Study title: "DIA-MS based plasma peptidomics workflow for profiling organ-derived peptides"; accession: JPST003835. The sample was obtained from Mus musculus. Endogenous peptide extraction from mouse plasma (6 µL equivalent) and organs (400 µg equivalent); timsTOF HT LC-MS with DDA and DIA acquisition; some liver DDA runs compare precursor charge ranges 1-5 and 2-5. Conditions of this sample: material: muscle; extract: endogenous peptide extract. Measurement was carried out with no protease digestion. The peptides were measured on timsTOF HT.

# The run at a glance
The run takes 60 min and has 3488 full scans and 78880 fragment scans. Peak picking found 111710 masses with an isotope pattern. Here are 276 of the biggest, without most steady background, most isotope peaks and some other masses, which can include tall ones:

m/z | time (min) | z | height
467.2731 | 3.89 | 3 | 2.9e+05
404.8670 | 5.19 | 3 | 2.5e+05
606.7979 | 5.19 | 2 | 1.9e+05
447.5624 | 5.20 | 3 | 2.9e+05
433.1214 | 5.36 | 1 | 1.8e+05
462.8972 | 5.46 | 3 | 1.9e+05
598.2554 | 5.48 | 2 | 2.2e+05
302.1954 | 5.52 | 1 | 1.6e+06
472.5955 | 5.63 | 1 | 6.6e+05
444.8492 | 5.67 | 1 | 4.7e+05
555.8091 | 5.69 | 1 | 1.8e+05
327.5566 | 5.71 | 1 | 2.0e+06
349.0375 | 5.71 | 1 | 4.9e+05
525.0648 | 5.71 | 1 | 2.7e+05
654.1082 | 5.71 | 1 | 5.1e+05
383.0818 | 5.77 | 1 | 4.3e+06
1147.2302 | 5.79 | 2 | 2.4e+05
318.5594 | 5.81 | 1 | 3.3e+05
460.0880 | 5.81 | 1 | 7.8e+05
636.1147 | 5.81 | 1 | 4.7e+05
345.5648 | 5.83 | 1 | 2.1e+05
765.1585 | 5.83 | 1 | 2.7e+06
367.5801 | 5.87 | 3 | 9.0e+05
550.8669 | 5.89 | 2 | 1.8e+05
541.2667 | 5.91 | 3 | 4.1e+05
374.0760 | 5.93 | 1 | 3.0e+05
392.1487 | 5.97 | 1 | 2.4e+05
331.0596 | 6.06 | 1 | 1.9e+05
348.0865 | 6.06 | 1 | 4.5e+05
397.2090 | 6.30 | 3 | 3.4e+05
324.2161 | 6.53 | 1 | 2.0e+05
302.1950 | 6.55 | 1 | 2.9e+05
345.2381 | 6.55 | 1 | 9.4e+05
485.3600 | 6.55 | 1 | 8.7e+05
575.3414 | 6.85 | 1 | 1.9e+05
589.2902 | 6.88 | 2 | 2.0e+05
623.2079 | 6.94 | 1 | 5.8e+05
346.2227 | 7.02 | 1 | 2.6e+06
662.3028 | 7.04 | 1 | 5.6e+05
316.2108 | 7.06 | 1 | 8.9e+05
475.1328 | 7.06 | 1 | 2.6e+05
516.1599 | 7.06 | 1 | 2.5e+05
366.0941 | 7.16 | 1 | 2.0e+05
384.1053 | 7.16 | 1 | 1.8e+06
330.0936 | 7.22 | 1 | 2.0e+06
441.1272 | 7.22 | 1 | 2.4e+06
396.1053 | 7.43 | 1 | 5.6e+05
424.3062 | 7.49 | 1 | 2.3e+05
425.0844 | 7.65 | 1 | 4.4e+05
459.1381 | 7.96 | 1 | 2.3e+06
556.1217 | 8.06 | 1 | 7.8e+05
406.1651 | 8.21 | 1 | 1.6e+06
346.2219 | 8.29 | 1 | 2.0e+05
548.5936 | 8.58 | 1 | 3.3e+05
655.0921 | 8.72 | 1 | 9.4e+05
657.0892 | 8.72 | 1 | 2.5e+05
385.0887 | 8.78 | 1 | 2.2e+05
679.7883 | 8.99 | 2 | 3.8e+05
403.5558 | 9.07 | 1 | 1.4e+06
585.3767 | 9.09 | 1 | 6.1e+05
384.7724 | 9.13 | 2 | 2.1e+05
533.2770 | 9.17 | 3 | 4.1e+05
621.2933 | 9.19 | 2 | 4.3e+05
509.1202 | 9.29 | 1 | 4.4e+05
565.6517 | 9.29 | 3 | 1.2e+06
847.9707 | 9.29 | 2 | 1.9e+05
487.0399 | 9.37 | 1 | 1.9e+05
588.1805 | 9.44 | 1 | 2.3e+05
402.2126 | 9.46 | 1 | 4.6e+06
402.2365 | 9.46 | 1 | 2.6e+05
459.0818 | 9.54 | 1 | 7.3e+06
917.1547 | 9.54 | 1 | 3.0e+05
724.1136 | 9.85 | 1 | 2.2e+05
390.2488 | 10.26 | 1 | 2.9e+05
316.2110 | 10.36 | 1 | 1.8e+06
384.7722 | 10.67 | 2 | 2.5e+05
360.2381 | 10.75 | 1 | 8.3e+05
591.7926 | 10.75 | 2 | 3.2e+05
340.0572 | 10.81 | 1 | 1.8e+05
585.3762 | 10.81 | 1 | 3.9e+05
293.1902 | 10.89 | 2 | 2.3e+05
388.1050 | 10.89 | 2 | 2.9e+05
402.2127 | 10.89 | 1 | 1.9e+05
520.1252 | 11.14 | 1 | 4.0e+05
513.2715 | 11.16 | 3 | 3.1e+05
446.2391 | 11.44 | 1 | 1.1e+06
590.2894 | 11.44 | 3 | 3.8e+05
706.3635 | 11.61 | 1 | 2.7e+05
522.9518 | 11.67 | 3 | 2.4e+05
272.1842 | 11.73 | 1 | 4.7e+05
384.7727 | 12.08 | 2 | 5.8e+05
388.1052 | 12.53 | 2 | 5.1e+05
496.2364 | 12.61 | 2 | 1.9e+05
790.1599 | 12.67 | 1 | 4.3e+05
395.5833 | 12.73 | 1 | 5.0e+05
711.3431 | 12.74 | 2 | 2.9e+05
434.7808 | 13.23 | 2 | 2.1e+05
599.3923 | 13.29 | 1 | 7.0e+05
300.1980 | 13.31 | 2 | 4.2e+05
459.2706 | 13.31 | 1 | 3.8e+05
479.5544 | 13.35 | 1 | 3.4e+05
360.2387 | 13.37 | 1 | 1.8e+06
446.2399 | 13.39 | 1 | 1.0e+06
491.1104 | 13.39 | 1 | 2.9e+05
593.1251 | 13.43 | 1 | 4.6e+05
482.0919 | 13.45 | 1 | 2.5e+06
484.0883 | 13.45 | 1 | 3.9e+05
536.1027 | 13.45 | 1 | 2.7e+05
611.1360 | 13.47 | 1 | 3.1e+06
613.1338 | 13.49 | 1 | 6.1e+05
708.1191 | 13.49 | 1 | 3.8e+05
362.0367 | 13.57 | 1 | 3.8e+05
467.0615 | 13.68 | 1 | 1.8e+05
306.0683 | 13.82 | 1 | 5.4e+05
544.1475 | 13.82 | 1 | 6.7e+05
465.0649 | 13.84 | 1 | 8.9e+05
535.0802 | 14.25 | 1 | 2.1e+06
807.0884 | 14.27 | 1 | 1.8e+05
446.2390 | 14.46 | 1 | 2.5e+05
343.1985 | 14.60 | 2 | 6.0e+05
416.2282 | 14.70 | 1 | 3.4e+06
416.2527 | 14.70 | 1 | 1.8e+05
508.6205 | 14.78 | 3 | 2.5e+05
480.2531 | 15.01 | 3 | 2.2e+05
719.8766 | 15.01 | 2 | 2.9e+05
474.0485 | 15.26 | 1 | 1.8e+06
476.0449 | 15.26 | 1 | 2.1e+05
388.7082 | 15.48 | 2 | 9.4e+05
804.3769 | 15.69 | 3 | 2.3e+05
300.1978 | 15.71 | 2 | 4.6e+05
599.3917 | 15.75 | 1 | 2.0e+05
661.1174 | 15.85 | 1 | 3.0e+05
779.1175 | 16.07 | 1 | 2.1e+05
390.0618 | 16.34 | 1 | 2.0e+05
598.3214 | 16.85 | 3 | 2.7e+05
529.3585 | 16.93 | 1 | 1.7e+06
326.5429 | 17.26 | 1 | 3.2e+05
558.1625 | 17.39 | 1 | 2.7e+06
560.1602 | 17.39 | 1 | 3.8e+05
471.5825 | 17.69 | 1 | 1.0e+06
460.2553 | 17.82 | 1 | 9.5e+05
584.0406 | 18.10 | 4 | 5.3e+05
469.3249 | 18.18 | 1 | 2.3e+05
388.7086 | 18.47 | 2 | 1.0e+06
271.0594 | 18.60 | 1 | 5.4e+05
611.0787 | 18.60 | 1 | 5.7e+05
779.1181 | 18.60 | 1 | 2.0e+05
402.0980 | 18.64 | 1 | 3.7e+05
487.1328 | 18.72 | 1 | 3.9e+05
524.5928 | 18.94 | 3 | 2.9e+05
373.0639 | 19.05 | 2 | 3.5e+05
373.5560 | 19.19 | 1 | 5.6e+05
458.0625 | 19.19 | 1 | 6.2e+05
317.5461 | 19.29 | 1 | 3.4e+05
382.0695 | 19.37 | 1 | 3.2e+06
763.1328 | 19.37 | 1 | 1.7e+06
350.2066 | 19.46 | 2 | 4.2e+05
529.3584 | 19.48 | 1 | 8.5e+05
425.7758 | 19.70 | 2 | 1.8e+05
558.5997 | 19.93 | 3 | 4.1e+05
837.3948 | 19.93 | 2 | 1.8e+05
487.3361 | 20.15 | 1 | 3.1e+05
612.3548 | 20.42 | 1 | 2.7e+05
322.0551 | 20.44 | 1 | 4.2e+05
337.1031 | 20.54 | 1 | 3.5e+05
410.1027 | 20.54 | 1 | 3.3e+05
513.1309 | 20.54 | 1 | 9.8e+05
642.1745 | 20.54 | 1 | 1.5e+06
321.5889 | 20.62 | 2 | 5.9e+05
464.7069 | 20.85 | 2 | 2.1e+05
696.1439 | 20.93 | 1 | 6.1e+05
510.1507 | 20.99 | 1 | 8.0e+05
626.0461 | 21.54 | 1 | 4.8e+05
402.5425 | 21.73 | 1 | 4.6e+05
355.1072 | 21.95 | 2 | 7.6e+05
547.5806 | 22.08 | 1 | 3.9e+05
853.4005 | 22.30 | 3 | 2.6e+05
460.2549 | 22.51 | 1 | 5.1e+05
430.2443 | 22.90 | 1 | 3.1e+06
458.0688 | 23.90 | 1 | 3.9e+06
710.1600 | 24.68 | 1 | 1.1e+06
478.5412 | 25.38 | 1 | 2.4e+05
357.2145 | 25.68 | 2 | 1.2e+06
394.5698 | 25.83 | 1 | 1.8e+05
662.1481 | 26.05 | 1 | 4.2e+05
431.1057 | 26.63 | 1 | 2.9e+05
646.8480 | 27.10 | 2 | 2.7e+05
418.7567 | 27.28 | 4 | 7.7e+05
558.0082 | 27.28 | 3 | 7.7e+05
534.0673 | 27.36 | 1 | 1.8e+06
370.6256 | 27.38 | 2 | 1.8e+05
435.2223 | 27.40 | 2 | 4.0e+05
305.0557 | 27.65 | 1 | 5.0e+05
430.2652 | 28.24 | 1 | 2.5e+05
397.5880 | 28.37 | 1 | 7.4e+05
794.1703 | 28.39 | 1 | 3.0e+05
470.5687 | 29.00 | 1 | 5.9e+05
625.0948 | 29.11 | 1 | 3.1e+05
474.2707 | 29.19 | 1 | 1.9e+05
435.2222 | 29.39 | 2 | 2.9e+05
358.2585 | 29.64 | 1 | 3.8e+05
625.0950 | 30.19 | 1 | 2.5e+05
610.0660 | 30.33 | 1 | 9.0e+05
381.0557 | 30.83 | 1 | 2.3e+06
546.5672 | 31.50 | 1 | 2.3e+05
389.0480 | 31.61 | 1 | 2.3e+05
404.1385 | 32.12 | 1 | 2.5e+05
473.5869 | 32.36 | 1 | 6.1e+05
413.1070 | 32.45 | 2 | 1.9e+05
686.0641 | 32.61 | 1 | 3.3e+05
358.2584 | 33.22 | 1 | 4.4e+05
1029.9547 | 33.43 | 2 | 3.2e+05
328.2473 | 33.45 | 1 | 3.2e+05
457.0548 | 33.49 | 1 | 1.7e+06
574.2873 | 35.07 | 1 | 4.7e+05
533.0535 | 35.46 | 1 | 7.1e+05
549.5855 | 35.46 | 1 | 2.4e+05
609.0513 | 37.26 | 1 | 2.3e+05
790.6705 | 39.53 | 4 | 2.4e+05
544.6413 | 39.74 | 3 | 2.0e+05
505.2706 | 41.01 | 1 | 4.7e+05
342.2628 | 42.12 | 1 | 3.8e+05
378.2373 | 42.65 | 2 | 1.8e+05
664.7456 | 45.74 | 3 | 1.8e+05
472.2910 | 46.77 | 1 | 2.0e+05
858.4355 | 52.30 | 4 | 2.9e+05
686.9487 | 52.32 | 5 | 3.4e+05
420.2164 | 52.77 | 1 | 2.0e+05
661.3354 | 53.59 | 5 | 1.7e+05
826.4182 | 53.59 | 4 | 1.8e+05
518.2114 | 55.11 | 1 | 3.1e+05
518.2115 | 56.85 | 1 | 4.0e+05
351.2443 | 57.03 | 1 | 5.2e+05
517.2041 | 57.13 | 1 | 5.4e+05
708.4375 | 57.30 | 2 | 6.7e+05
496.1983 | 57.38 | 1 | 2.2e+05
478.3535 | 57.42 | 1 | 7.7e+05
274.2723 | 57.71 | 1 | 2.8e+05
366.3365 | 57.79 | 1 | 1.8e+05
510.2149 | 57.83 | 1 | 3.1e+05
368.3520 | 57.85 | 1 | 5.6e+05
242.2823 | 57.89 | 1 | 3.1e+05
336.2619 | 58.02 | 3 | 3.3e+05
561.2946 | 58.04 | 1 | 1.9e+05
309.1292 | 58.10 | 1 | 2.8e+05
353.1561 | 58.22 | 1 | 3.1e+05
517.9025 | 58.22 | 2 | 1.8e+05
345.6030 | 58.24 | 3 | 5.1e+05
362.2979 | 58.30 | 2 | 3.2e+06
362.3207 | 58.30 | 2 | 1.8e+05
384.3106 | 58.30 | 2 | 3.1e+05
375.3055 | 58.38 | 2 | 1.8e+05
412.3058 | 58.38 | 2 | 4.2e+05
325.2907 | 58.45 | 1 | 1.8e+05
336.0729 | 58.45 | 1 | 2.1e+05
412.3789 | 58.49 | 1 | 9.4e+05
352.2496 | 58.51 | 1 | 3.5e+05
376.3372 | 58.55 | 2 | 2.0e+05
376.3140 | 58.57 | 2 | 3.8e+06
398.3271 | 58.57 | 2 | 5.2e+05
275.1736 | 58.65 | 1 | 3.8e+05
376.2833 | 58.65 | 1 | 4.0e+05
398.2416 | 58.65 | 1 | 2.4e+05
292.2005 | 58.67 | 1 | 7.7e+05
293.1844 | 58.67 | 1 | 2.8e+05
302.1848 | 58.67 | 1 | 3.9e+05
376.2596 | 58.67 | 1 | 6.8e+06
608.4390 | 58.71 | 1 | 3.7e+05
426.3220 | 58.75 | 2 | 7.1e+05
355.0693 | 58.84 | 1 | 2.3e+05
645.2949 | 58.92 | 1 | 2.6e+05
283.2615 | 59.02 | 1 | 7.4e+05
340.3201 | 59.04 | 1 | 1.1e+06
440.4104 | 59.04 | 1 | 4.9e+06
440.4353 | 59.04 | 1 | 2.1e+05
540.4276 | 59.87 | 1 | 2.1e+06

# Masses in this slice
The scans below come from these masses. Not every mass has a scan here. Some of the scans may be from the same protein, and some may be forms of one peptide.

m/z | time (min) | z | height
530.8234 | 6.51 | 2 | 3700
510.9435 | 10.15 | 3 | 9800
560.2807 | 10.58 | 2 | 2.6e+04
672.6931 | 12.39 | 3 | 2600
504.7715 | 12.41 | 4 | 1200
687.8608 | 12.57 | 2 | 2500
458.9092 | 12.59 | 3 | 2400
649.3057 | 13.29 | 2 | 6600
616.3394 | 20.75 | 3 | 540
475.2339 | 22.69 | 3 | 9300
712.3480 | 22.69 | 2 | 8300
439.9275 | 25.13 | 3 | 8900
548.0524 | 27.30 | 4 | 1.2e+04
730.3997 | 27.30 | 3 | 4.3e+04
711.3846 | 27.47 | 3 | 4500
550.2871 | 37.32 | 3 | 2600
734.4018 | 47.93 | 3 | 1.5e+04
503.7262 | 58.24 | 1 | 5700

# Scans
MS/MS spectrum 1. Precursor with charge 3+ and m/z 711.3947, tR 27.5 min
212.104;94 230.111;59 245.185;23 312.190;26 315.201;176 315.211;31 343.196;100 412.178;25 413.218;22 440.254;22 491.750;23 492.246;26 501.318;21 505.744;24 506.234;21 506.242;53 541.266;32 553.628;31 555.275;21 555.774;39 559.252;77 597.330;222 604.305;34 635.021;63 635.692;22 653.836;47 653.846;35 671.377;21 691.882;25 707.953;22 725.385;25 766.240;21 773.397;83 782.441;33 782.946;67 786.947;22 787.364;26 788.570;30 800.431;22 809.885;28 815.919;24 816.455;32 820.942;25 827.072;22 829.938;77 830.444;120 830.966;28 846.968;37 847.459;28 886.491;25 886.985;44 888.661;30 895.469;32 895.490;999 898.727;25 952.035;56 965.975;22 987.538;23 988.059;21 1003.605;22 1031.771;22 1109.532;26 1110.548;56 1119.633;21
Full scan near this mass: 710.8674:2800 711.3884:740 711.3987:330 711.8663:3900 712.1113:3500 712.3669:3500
ID: ASAIPEGQFIDSKKASEKLL (0.90)
Assigned peaks: b3-H2O 212.10, b3 230.11, y2 245.19, a4 315.20, b4 343.20, internal-PEGQ 412.18, b5 440.25, internal-PEGQF 559.25, y17(3+) 635.02, y14(2+) 782.44, b16(2+) 815.92, y15(2+) 846.97, y16-H2O(2+) 886.49, y16-NH3(2+) 886.99, y16(2+) 895.49, y17(2+) 952.04, y18(2+) 987.54, y9 1003.61

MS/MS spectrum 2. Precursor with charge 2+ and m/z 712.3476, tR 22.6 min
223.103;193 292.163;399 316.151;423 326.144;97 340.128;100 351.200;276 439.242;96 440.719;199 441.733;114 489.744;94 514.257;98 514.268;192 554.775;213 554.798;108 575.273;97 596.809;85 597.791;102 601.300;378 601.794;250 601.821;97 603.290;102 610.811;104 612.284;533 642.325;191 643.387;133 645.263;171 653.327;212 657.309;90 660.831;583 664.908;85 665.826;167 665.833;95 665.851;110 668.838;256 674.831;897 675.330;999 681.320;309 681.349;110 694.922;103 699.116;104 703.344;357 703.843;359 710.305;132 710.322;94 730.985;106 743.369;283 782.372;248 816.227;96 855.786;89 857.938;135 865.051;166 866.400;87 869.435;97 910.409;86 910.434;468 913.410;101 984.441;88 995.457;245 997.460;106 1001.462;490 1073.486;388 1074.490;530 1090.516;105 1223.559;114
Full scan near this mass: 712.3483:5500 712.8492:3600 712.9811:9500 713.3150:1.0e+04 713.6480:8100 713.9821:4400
ID: SIDIDHTQYKFG (0.99)
Assigned peaks: b3 316.15, y3 351.20, y7(2+) 440.72, y4 514.27, y9(2+) 554.78, b10(2+) 601.30, y10-H2O(2+) 603.29, y10(2+) 612.28, y5 642.33, a6 653.33, b11-H2O(2+) 665.83, y11(2+) 668.84, b11(2+) 674.83, b11(2+) isotope 675.33, b6 681.32, prec-H2O(2+) 703.34, prec-NH3(2+) 703.84, y6 743.37, b7 782.37, b8 910.43, y8 995.46, b9 1073.49, y9-H2O 1090.52, y10 1223.56

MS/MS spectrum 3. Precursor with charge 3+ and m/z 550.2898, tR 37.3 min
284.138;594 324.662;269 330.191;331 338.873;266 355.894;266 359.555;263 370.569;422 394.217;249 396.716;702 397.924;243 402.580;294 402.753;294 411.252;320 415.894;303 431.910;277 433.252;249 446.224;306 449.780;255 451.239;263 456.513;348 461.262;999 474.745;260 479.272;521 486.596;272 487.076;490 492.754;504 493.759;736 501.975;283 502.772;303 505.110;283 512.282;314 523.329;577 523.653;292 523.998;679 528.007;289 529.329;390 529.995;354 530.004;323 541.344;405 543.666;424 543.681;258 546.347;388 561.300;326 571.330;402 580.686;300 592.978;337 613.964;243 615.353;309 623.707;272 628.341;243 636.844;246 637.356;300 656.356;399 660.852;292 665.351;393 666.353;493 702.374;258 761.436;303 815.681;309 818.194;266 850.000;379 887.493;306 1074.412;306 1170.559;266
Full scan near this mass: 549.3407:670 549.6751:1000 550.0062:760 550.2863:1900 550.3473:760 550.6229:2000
ID: NVKHWPWMKLYF (0.75)
Assigned peaks: b5-NH3(2+) 324.66, b4-H2O 461.26, b7(2+) 474.75, b4 479.27, y7(2+) 492.75, a5 637.36, b10(2+) 660.85, b5 665.35

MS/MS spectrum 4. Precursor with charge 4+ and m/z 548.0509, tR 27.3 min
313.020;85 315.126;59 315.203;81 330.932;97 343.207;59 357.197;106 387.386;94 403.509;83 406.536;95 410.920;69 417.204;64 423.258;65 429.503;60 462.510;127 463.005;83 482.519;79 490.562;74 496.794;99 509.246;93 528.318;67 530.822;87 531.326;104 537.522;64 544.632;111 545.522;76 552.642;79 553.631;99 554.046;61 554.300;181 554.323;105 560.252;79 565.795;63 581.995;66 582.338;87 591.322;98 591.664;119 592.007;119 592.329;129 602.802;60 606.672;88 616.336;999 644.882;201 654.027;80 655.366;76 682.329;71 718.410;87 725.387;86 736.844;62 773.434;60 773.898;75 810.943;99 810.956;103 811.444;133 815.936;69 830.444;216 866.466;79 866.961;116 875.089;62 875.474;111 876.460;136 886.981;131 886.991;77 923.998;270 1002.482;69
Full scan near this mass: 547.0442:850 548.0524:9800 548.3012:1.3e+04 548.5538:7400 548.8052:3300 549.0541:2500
Relative to scan 1, the neutral mass is about 57.01 Da heavier. Moved by the same mass, divided by the ion's charge: that scan's y14(2+) to 810.96 (y15(2+) here), y15(2+) to 875.47 (y16(2+) here), y16(2+) to 924.00 (y17(2+) here), y17(3+) to 654.03 (y18(3+) here).
ID: ASAIPEGQFIDSKKASEKLLG (0.90)
Assigned peaks: y8(2+) 423.26, y10(2+) 530.82, y10(2+) isotope 531.33, y17(3+) 616.34, y12(2+) 644.88, y18(3+) 654.03, y13(2+) 718.41, y14-H2O(2+) 773.43, y15(2+) 810.96, y16-H2O(2+) 866.47, y16-NH3(2+) 866.96, y16(2+) 875.47, y17(2+) 924.00

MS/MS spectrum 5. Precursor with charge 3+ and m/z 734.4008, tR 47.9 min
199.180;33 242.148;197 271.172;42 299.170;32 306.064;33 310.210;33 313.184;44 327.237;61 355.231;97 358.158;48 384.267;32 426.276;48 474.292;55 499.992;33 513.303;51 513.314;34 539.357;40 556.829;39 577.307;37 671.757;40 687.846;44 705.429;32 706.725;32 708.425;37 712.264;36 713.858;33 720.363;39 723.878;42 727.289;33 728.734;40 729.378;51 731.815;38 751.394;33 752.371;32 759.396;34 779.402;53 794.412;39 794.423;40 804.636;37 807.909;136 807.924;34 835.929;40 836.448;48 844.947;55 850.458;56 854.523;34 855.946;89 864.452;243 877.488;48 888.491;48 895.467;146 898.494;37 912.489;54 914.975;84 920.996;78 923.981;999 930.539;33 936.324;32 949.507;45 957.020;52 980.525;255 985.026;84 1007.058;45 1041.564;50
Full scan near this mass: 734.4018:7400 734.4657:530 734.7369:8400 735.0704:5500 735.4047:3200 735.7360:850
ID: AGLLGTLEEMRDEKLAQLIT (0.90)
Assigned peaks: b3 242.15, internal-LAQ 313.18, a4 327.24, b4 355.23, y4 474.29, b6 513.30, b11-H2O(2+) 577.31, y12(2+) 723.88, y13-H2O(2+) 779.40, y14(2+) 844.95, b16-NH3(2+) 855.95, b16(2+) 864.45, y15(2+) 895.47, y16-H2O(2+) 914.98, y16(2+) 923.98, y17(2+) 980.53, b18(2+) 985.03, b19(2+) 1041.56

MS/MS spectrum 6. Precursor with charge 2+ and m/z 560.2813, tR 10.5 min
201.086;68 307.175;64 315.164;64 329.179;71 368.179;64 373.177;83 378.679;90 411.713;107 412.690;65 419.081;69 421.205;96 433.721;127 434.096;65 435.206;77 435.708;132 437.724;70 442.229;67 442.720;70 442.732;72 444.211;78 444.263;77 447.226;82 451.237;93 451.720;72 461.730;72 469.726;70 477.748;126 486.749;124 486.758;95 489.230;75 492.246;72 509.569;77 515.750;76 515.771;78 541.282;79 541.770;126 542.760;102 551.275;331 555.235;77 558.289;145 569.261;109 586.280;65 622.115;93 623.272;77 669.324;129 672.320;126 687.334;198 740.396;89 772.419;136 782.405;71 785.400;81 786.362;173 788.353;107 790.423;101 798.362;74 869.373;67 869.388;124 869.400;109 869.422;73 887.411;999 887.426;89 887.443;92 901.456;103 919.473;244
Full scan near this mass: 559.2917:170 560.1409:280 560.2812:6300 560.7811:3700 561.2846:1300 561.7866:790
ID: AEEDKVNTLT (0.99)
Assigned peaks: b2 201.09, internal-VNT 315.16, b8-H2O(2+) 435.21, b8(2+) 444.21, y8-H2O(2+) 451.24, y9-H2O(2+) 515.75, prec-H2O(2+) 551.28, b5-H2O 555.24, b6 672.32, y7-H2O 772.42, b7 786.36, y7 790.42, b8-H2O 869.40, b8 887.41, y8-H2O 901.46, y8 919.47

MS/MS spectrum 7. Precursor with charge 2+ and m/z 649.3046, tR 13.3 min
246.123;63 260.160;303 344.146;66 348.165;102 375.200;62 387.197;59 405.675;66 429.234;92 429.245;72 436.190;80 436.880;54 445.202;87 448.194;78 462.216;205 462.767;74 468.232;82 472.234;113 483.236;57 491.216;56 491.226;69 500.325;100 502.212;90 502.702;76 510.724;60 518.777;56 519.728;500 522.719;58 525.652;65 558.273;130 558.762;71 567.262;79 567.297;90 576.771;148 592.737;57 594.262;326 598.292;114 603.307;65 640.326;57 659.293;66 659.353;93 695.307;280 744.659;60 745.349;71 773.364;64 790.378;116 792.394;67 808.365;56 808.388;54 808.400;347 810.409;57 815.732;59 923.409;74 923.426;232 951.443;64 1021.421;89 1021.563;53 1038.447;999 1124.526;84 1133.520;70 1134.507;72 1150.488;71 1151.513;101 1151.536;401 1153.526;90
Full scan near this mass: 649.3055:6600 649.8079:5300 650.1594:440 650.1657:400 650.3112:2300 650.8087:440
ID: EAHQQTLDDLQ (0.99)
Assigned peaks: y2 260.16, internal-LDD 344.15, b6(2+) 348.17, b4-H2O 448.19, b8(2+) 462.22, b9-H2O(2+) 510.72, b9(2+) 519.73, b10-H2O(2+) 567.26, b5 594.26, y5 603.31, b6 695.31, b7-H2O 790.38, b7 808.40, b8 923.43, b9-NH3 1021.42, b9 1038.45, b10-H2O 1133.52, b10-NH3 1134.51, b10 1151.54

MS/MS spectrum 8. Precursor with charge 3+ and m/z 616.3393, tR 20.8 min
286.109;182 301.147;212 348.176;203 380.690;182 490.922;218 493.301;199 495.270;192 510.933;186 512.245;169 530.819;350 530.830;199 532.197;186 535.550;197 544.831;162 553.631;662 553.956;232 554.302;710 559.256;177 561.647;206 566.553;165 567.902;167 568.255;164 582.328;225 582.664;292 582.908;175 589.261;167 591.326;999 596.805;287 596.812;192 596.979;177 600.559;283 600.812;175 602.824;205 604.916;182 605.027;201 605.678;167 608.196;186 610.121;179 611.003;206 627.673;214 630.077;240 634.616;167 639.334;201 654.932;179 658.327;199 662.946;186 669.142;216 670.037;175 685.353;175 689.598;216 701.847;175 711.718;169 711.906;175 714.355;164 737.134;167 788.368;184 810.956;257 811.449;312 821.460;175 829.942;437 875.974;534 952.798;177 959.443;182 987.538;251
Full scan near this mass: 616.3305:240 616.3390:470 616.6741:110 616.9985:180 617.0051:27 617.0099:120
ID: PEGQFIDSKKASEKLLG (0.90)
Assigned peaks: y10(2+) 530.82, b5 559.26, y15(2+) 810.96, b15(2+) 829.94

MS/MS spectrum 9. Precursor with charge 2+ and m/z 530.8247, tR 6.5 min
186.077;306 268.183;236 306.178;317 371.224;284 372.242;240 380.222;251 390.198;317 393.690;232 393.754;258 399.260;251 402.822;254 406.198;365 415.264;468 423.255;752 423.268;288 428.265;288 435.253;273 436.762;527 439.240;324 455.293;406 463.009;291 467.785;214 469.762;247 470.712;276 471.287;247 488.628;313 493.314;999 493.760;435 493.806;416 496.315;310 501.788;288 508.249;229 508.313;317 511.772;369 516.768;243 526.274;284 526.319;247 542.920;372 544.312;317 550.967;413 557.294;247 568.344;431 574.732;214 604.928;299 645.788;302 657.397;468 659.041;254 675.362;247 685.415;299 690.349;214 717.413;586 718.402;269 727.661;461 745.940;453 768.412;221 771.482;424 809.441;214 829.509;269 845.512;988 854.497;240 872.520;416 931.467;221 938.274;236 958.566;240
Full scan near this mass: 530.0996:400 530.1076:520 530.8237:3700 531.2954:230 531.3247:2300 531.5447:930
ID: SKKASEKLLG (0.99)
Assigned peaks: b7(2+) 380.22, b4 415.26, y8(2+) 423.26, b8(2+) 436.76, b9(2+) 493.31, y7 717.41, y8 845.51, b8-H2O 854.50, b8 872.52

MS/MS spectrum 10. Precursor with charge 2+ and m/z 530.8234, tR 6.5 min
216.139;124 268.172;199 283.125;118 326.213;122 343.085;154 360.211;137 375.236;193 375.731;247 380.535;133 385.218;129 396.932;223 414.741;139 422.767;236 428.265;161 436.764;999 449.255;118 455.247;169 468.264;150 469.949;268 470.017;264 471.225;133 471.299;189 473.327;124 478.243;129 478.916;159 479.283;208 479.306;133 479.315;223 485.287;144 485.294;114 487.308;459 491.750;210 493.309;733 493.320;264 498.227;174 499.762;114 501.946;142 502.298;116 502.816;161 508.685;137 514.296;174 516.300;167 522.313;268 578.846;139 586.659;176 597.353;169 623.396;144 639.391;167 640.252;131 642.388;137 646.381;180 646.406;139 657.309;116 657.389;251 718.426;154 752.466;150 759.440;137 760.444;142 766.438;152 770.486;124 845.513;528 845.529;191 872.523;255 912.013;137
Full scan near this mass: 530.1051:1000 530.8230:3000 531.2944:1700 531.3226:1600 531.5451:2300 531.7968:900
Same precursor as scan 9 and at about the same time. Recurring here: scan 9's b8, b8(2+), b9(2+) and y8.
ID: SKKASEKLLG (0.99)
Assigned peaks: b8(2+) 436.76, y9(2+) 487.31, b9(2+) 493.31, b5 502.30, prec-NH3(2+) 522.31, y6 646.38, b7 759.44, y8 845.51, b8 872.52

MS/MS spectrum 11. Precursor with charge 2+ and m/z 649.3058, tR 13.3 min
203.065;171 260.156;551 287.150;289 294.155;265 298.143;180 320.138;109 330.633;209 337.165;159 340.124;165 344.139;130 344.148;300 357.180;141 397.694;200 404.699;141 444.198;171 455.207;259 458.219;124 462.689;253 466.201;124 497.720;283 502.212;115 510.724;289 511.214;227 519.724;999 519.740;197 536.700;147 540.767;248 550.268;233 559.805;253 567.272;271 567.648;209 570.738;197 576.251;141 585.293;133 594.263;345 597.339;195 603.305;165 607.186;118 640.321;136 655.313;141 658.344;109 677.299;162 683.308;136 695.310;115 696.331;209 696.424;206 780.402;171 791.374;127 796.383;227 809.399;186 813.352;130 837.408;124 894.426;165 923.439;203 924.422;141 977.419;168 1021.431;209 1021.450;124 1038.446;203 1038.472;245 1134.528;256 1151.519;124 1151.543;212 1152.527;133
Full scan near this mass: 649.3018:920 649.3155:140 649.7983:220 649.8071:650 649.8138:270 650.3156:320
Same precursor as scan 7 and at about the same time. Shared peaks include scan 7's b5, b6, b8, b9, b9(2+), b10, y2 and y5.
ID: EAHQQTLDDLQ (0.99)
Assigned peaks: y2 260.16, b3-H2O 320.14, y3-H2O 357.18, b7(2+) 404.70, b4 466.20, b9-H2O(2+) 510.72, b9-NH3(2+) 511.21, b9(2+) 519.72, b10-H2O(2+) 567.27, b5-H2O 576.25, y5-H2O 585.29, b5 594.26, y5 603.31, b6-H2O 677.30, b6 695.31, b7-NH3 791.37, b8 923.44, b9-NH3 1021.43, b9 1038.45, b10-NH3 1134.53, b10 1151.54

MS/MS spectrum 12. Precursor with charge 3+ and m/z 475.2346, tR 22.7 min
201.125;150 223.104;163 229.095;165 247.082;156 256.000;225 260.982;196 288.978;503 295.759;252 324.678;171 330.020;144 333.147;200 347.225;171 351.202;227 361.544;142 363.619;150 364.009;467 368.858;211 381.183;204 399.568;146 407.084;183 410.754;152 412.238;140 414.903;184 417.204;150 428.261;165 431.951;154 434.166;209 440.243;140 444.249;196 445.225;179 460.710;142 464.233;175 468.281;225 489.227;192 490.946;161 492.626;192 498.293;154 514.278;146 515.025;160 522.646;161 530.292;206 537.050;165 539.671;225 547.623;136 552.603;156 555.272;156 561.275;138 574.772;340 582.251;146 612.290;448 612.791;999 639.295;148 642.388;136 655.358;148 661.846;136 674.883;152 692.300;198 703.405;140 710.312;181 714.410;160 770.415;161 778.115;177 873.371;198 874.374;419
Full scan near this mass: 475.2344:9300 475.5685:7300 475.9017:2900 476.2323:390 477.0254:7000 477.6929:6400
ID: SIDIDHTQYKFG (0.80)
Assigned peaks: b2 201.13, y2 223.10, y3 351.20, y8-H2O(2+) 489.23, y10(2+) 612.29

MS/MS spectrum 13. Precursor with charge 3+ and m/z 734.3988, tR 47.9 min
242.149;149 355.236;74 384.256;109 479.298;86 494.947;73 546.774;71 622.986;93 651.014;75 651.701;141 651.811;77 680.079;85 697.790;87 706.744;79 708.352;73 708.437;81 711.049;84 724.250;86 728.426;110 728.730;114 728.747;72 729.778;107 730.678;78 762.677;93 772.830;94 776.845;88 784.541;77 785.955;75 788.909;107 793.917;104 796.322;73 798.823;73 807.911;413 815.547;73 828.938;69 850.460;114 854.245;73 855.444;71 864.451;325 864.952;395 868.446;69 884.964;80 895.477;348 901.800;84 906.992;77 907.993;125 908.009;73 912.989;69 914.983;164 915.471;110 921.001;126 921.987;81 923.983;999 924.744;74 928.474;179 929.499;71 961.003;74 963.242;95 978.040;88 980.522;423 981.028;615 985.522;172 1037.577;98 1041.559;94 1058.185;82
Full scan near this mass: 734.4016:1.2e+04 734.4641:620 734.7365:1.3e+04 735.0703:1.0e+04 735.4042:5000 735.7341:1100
Same precursor as scan 5 and at about the same time. Recurring here: scan 5's b3, b4, b16(2+), b19(2+), y15(2+), y16(2+) and y17(2+).
ID: AGLLGTLEEMRDEKLAQLIT (0.90)
Assigned peaks: b3 242.15, b4 355.24, b13(2+) 708.35, prec-NH3(3+) 728.73, b15(2+) 828.94, b16-H2O(2+) 855.44, b16(2+) 864.45, b16(2+) isotope 864.95, y15(2+) 895.48, y16-H2O(2+) 914.98, y16-NH3(2+) 915.47, y16(2+) 923.98, b17(2+) 928.47, y17(2+) 980.52, y17(2+) isotope 981.03, b19(2+) 1041.56

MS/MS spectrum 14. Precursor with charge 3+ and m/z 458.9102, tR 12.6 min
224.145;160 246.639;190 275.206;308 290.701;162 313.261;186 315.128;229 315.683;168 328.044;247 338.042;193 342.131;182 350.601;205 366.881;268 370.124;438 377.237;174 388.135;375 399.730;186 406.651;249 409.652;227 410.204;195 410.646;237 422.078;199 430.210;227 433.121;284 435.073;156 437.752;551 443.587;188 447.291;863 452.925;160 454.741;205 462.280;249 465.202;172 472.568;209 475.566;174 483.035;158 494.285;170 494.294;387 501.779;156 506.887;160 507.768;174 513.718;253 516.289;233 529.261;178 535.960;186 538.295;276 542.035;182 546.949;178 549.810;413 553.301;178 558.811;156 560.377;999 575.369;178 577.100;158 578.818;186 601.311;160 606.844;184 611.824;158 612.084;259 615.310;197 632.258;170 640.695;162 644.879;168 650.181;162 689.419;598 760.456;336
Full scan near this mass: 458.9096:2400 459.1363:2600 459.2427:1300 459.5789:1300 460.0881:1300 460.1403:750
ID: EEEINAELTAKK (0.99)
Assigned peaks: y4(2+) 224.15, y2 275.21, internal-NAE 315.13, b3-H2O 370.12, b3 388.14, y8(2+) 437.75, y4 447.29, y9(2+) 494.29, y10-H2O(2+) 549.81, y10(2+) 558.81, y5 560.38, y6 689.42, y7 760.46

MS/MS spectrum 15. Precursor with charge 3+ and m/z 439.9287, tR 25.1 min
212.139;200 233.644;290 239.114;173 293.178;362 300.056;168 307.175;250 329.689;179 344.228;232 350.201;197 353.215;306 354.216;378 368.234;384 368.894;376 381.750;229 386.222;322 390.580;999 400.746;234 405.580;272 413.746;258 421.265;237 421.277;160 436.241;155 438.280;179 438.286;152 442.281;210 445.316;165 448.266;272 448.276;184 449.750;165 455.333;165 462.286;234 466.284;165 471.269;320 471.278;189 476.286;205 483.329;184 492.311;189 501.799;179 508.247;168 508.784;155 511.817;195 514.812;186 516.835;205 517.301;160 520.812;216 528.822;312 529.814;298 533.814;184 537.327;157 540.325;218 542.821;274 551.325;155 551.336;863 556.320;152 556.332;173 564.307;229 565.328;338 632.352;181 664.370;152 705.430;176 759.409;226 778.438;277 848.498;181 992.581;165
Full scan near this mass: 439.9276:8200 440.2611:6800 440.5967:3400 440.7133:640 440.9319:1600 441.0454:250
ID: HTKVFFKAGLLG (0.99)
Assigned peaks: b4(2+) 233.64, b2 239.11, b5(2+) 307.18, y7(2+) 353.22, b7-NH3(2+) 436.24, a4 438.28, b4-H2O 448.27, b4 466.28, b8-H2O(2+) 471.27, y9(2+) 476.29, b9(2+) 508.78, y10(2+) 540.33, b10-H2O(2+) 556.32, b10(2+) 565.33, y7 705.43

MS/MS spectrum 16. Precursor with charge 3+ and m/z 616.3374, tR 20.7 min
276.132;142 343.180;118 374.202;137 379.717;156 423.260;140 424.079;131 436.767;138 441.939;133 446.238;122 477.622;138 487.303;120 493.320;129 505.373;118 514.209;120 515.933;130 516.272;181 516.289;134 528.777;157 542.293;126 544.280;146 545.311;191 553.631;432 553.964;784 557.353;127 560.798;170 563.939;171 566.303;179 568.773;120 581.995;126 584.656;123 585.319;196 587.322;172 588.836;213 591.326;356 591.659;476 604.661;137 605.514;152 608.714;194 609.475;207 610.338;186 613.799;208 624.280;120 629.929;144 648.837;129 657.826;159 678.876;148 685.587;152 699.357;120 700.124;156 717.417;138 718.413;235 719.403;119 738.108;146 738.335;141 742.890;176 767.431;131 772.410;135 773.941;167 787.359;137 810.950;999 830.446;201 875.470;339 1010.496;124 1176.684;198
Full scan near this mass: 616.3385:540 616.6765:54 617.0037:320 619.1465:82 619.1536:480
Relative to scan 4, this peptide measures about 342.18 Da lighter. The peaks in common include that scan's y8(2+), y13(2+), y15(2+) and y16(2+).
ID: PEGQFIDSKKASEKLLG (0.90)
Assigned peaks: y8(2+) 423.26, internal-GQFI 446.24, y9(2+) 487.30, prec-H2O(3+) 610.34, y7 717.42, y13(2+) 718.41, y14-NH3(2+) 773.94, b7 787.36, y15(2+) 810.95, y16(2+) 875.47

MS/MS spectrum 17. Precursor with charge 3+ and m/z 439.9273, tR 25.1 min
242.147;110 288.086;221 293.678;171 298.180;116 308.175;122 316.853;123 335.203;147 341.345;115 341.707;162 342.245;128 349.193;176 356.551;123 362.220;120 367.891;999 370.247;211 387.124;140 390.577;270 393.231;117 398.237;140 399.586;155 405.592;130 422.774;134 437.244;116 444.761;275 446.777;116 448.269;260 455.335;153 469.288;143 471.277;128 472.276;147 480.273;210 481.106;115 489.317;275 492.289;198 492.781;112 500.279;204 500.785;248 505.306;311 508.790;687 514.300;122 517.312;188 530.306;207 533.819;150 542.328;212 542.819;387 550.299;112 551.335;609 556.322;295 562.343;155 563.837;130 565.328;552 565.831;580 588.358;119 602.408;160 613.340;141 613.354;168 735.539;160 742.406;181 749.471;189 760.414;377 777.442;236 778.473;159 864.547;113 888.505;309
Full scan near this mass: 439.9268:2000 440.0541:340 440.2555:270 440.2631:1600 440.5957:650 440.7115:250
ID: HTKVFFKAGLLG (0.99)
Assigned peaks: b3-H2O 349.19, b7(2+) 444.76, b4-H2O 448.27, b8-H2O(2+) 471.28, b8(2+) 480.27, b9-NH3(2+) 500.28, b9-NH3(2+) isotope 500.79, b9(2+) 508.79, b10-H2O(2+) 556.32, b10(2+) 565.33, b10(2+) isotope 565.83, b5 613.34, b11-NH3(2+) 613.35, b6-H2O 742.41, b6 760.41, b7 888.51

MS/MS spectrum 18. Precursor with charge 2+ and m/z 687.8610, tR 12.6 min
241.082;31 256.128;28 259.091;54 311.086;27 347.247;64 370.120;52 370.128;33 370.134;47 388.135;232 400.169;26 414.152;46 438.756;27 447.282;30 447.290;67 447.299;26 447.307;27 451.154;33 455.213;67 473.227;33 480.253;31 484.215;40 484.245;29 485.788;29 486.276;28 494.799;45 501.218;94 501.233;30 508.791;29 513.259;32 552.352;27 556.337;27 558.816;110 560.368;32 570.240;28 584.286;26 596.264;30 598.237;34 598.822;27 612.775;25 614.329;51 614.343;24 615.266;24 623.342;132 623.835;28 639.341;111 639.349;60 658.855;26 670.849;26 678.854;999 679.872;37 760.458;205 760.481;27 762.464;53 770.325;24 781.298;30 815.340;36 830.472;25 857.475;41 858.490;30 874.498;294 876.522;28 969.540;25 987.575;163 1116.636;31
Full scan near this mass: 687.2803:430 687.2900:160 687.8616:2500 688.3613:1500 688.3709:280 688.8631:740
The same neutral mass as scan 14, at another charge and at about the same time. The peaks in common include scan 14's b3, y4, y5, y7 and y10(2+).
ID: EEEINAELTAKK (0.99)
Assigned peaks: b2-H2O 241.08, b2 259.09, b3-H2O 370.13, b3 388.14, y4 447.29, a4 473.23, y9-NH3(2+) 485.79, b4 501.22, y10(2+) 558.82, y5 560.37, b5-NH3 598.24, y11-H2O(2+) 614.33, b5 615.27, y11(2+) 623.34, prec-H2O(2+) 678.85, y7 760.46, b7 815.34, y8-NH3 857.48, y8 874.50, y9 987.58, y10 1116.64

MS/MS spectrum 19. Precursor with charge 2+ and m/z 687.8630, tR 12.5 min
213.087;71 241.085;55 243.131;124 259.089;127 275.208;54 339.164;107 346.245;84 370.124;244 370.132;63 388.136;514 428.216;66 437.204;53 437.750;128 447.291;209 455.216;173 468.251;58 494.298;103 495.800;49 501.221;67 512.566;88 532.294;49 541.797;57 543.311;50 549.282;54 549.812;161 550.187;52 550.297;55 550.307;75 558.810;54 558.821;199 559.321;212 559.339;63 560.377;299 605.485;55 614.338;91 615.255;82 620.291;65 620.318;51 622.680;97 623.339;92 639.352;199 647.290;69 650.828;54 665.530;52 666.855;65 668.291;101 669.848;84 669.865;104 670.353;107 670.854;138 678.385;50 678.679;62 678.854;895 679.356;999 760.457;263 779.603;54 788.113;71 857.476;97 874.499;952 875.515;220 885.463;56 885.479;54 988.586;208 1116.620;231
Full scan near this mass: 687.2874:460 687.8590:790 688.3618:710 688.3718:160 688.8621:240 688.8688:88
Same neutral mass as scan 14, in a different charge state and at about the same time. Recurring here: scan 14's b3, y2, y4, y5, y7, y8(2+), y9(2+) and y10(2+).
ID: EEEINAELTAKK (0.99)
Assigned peaks: b2-H2O 241.09, b2 259.09, y2 275.21, y3 346.25, b3-H2O 370.12, b3 388.14, internal-EINA 428.22, y8(2+) 437.75, y4 447.29, y9(2+) 494.30, b4 501.22, y10-H2O(2+) 549.81, y10-NH3(2+) 550.31, y10(2+) 558.82, y10(2+) isotope 559.32, y5 560.38, y11-H2O(2+) 614.34, b5 615.26, y11(2+) 623.34, b6-H2O 668.29, prec-H2O(2+) 678.85, prec-NH3(2+) 679.36, y7 760.46, y8-NH3 857.48, y8 874.50, y10 1116.62

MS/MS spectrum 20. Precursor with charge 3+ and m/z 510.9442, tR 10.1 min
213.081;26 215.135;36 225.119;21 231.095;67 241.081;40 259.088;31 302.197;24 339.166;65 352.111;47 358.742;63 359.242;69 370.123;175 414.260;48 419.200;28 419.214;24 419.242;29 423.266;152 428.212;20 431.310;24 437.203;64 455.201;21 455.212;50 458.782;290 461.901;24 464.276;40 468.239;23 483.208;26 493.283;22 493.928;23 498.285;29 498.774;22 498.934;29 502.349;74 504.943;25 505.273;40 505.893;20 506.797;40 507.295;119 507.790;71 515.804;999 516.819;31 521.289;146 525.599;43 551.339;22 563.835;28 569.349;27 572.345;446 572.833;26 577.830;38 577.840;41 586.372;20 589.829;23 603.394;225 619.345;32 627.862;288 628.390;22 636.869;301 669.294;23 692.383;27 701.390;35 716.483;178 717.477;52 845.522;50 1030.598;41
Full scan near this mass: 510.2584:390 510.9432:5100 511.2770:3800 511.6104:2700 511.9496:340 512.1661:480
Relative to scan 19, this peptide measures about 156.10 Da heavier. The peaks in common include that scan's b2. Moved by the same mass: scan 19's y2 to 431.31 (y3 here), y3 to 502.35 (y4 here), y4 to 603.39 (y5 here), y5 to 716.48 (y6 here), y8 to 1030.60 (y9 here).
ID: EEEINAELTAKKR (0.99)
Assigned peaks: a2 231.10, b2-H2O 241.08, b2 259.09, y5(2+) 302.20, y6(2+) 358.74, b3-H2O 370.12, y7-H2O(2+) 414.26, y7(2+) 423.27, internal-EINA 428.21, y3 431.31, y8(2+) 458.78, b4-H2O 483.21, y4 502.35, prec-H2O(3+) 504.94, prec-NH3(3+) 505.27, y9-H2O(2+) 506.80, y9-NH3(2+) 507.30, y9(2+) 515.80, y10-NH3(2+) 563.84, y10(2+) 572.35, y5-NH3 586.37, y5 603.39, y11-H2O(2+) 627.86, y11(2+) 636.87, y12-H2O(2+) 692.38, y12(2+) 701.39, y6 716.48, y7 845.52, y9 1030.60

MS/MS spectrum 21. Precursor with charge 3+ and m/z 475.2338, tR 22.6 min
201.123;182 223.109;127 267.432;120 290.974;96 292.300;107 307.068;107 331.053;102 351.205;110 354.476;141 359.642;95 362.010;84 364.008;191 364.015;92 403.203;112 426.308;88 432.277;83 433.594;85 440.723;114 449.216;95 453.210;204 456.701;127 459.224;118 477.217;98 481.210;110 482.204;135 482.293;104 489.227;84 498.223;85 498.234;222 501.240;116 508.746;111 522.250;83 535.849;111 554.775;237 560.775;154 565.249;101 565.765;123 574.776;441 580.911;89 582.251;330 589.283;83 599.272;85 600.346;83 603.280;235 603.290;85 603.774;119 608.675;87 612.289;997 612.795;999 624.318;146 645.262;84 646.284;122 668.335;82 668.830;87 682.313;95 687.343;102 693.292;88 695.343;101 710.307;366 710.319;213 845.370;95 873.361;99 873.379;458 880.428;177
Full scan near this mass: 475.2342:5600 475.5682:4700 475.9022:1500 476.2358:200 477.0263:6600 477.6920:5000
Same neutral mass as scan 2, at another charge and at about the same time. Shared peaks include scan 2's y3, y7(2+), y9(2+), y10(2+) and y11(2+).
ID: SIDIDHTQYKFG (0.99)
Assigned peaks: b2 201.12, y2 223.11, y3 351.21, y7(2+) 440.72, internal-DHTQ 482.20, y8-H2O(2+) 489.23, y8(2+) 498.23, y9(2+) 554.78, y10-H2O(2+) 603.28, y10-NH3(2+) 603.77, y10(2+) 612.29, y10(2+) isotope 612.80, y11(2+) 668.83, y7 880.43

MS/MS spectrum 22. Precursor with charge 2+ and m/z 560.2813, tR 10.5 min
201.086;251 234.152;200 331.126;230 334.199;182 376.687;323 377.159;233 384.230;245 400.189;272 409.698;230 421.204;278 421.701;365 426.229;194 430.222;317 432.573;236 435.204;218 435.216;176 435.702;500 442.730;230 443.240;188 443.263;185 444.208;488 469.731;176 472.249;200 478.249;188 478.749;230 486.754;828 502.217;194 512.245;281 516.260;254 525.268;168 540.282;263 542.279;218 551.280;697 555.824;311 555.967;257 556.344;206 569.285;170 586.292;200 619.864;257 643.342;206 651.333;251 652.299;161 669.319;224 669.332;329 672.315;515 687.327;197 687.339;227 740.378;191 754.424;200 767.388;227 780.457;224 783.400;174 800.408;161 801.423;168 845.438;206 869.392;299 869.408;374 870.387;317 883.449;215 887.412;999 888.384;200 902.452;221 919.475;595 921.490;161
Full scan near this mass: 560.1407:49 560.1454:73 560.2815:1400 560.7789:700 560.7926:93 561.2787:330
The same precursor as scan 6 and at about the same time. The peaks in common include that scan's b2, b6, b8, b8(2+) and y8.
ID: AEEDKVNTLT (0.90)
Assigned peaks: b2 201.09, y3 334.20, y4-H2O 430.22, b8-H2O(2+) 435.20, b8-NH3(2+) 435.70, internal-KVNT 443.26, b8(2+) 444.21, internal-EEDK 502.22, prec-H2O(2+) 551.28, b6 672.32, b8-H2O 869.39, b8-NH3 870.39, b8 887.41, y8-NH3 902.45, y8 919.48

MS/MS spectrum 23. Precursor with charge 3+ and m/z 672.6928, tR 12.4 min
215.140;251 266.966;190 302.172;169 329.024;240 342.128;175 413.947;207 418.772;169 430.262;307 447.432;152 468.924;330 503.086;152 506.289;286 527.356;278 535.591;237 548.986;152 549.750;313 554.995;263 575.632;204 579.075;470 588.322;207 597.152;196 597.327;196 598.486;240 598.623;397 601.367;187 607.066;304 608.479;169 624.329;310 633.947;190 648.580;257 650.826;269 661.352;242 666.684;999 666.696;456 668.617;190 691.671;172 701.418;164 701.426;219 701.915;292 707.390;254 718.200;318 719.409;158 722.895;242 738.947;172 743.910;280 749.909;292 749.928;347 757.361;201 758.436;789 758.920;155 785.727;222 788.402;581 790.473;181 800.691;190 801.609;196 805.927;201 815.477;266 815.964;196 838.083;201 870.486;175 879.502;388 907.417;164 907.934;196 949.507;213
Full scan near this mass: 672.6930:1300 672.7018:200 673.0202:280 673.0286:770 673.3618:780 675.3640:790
Against scan 20, the neutral mass is about 485.25 Da heavier. Shifted by that mass, divided by the ion's charge: scan 20's y6(2+) to 601.37 (y10(2+) here), y8(2+) to 701.42 (y12(2+) here), y9(2+) to 758.44 (y13(2+) here), y11(2+) to 879.50 (y15(2+) here).
ID: EEEINAELTAKKRKLED (0.90)
Assigned peaks: y10(2+) 601.37, prec-H2O(3+) 666.68, y12(2+) 701.42, y13-NH3(2+) 749.91, y13(2+) 758.44, y15-H2O(2+) 870.49, y15(2+) 879.50

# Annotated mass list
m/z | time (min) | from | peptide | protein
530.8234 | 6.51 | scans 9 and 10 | SKKASEKLLG | Myh4 (or a close relative)
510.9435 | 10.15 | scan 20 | EEEINAELTAKKR | Myh4 (or a close relative)
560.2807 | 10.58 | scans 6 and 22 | AEEDKVNTLT | Myh4 (or a close relative)
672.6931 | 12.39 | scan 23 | EEEINAELTAKKRKLED | Myh4 (or a close relative)
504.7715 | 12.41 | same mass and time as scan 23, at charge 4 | EEEINAELTAKKRKLED | Myh4 (or a close relative)
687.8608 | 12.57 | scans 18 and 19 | EEEINAELTAKK | Myh4 (or a close relative)
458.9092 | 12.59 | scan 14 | EEEINAELTAKK | Myh4 (or a close relative)
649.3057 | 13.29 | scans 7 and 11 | EAHQQTLDDLQ | Myh4 (or a close relative)
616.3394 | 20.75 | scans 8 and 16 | PEGQFIDSKKASEKLLG | Myh4 (or a close relative)
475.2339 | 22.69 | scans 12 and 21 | SIDIDHTQYKFG | Myh4 (or a close relative)
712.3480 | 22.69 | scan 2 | SIDIDHTQYKFG | Myh4 (or a close relative)
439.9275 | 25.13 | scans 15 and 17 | HTKVFFKAGLLG | Myh4 (or a close relative)
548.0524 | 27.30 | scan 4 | ASAIPEGQFIDSKKASEKLLG | Myh4 (or a close relative)
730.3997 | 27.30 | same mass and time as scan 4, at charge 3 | ASAIPEGQFIDSKKASEKLLG | Myh4 (or a close relative)
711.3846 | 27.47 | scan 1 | ASAIPEGQFIDSKKASEKLL | Myh4 (or a close relative)
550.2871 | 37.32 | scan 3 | NVKHWPWMKLYF (uncertain) | Myh4 (or a close relative), if the peptide is right
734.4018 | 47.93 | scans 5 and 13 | AGLLGTLEEMRDEKLAQLIT | Myh4
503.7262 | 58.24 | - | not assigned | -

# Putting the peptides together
- Scans 1, 2, 4, 5, 6, 7, 8, 9, 10, 11, 13, 14, 15, 16, 17, 18, 19, 20, 21, 22 and 23: 12 peptides of Myosin-4 (Myh4, Q5SX39). These scans cover residues 731-790, 933-949 and 1005-1025 of its 1939 residues. 11 of the peptides could also come from a close relative. Scans 3 and 12 may belong here too.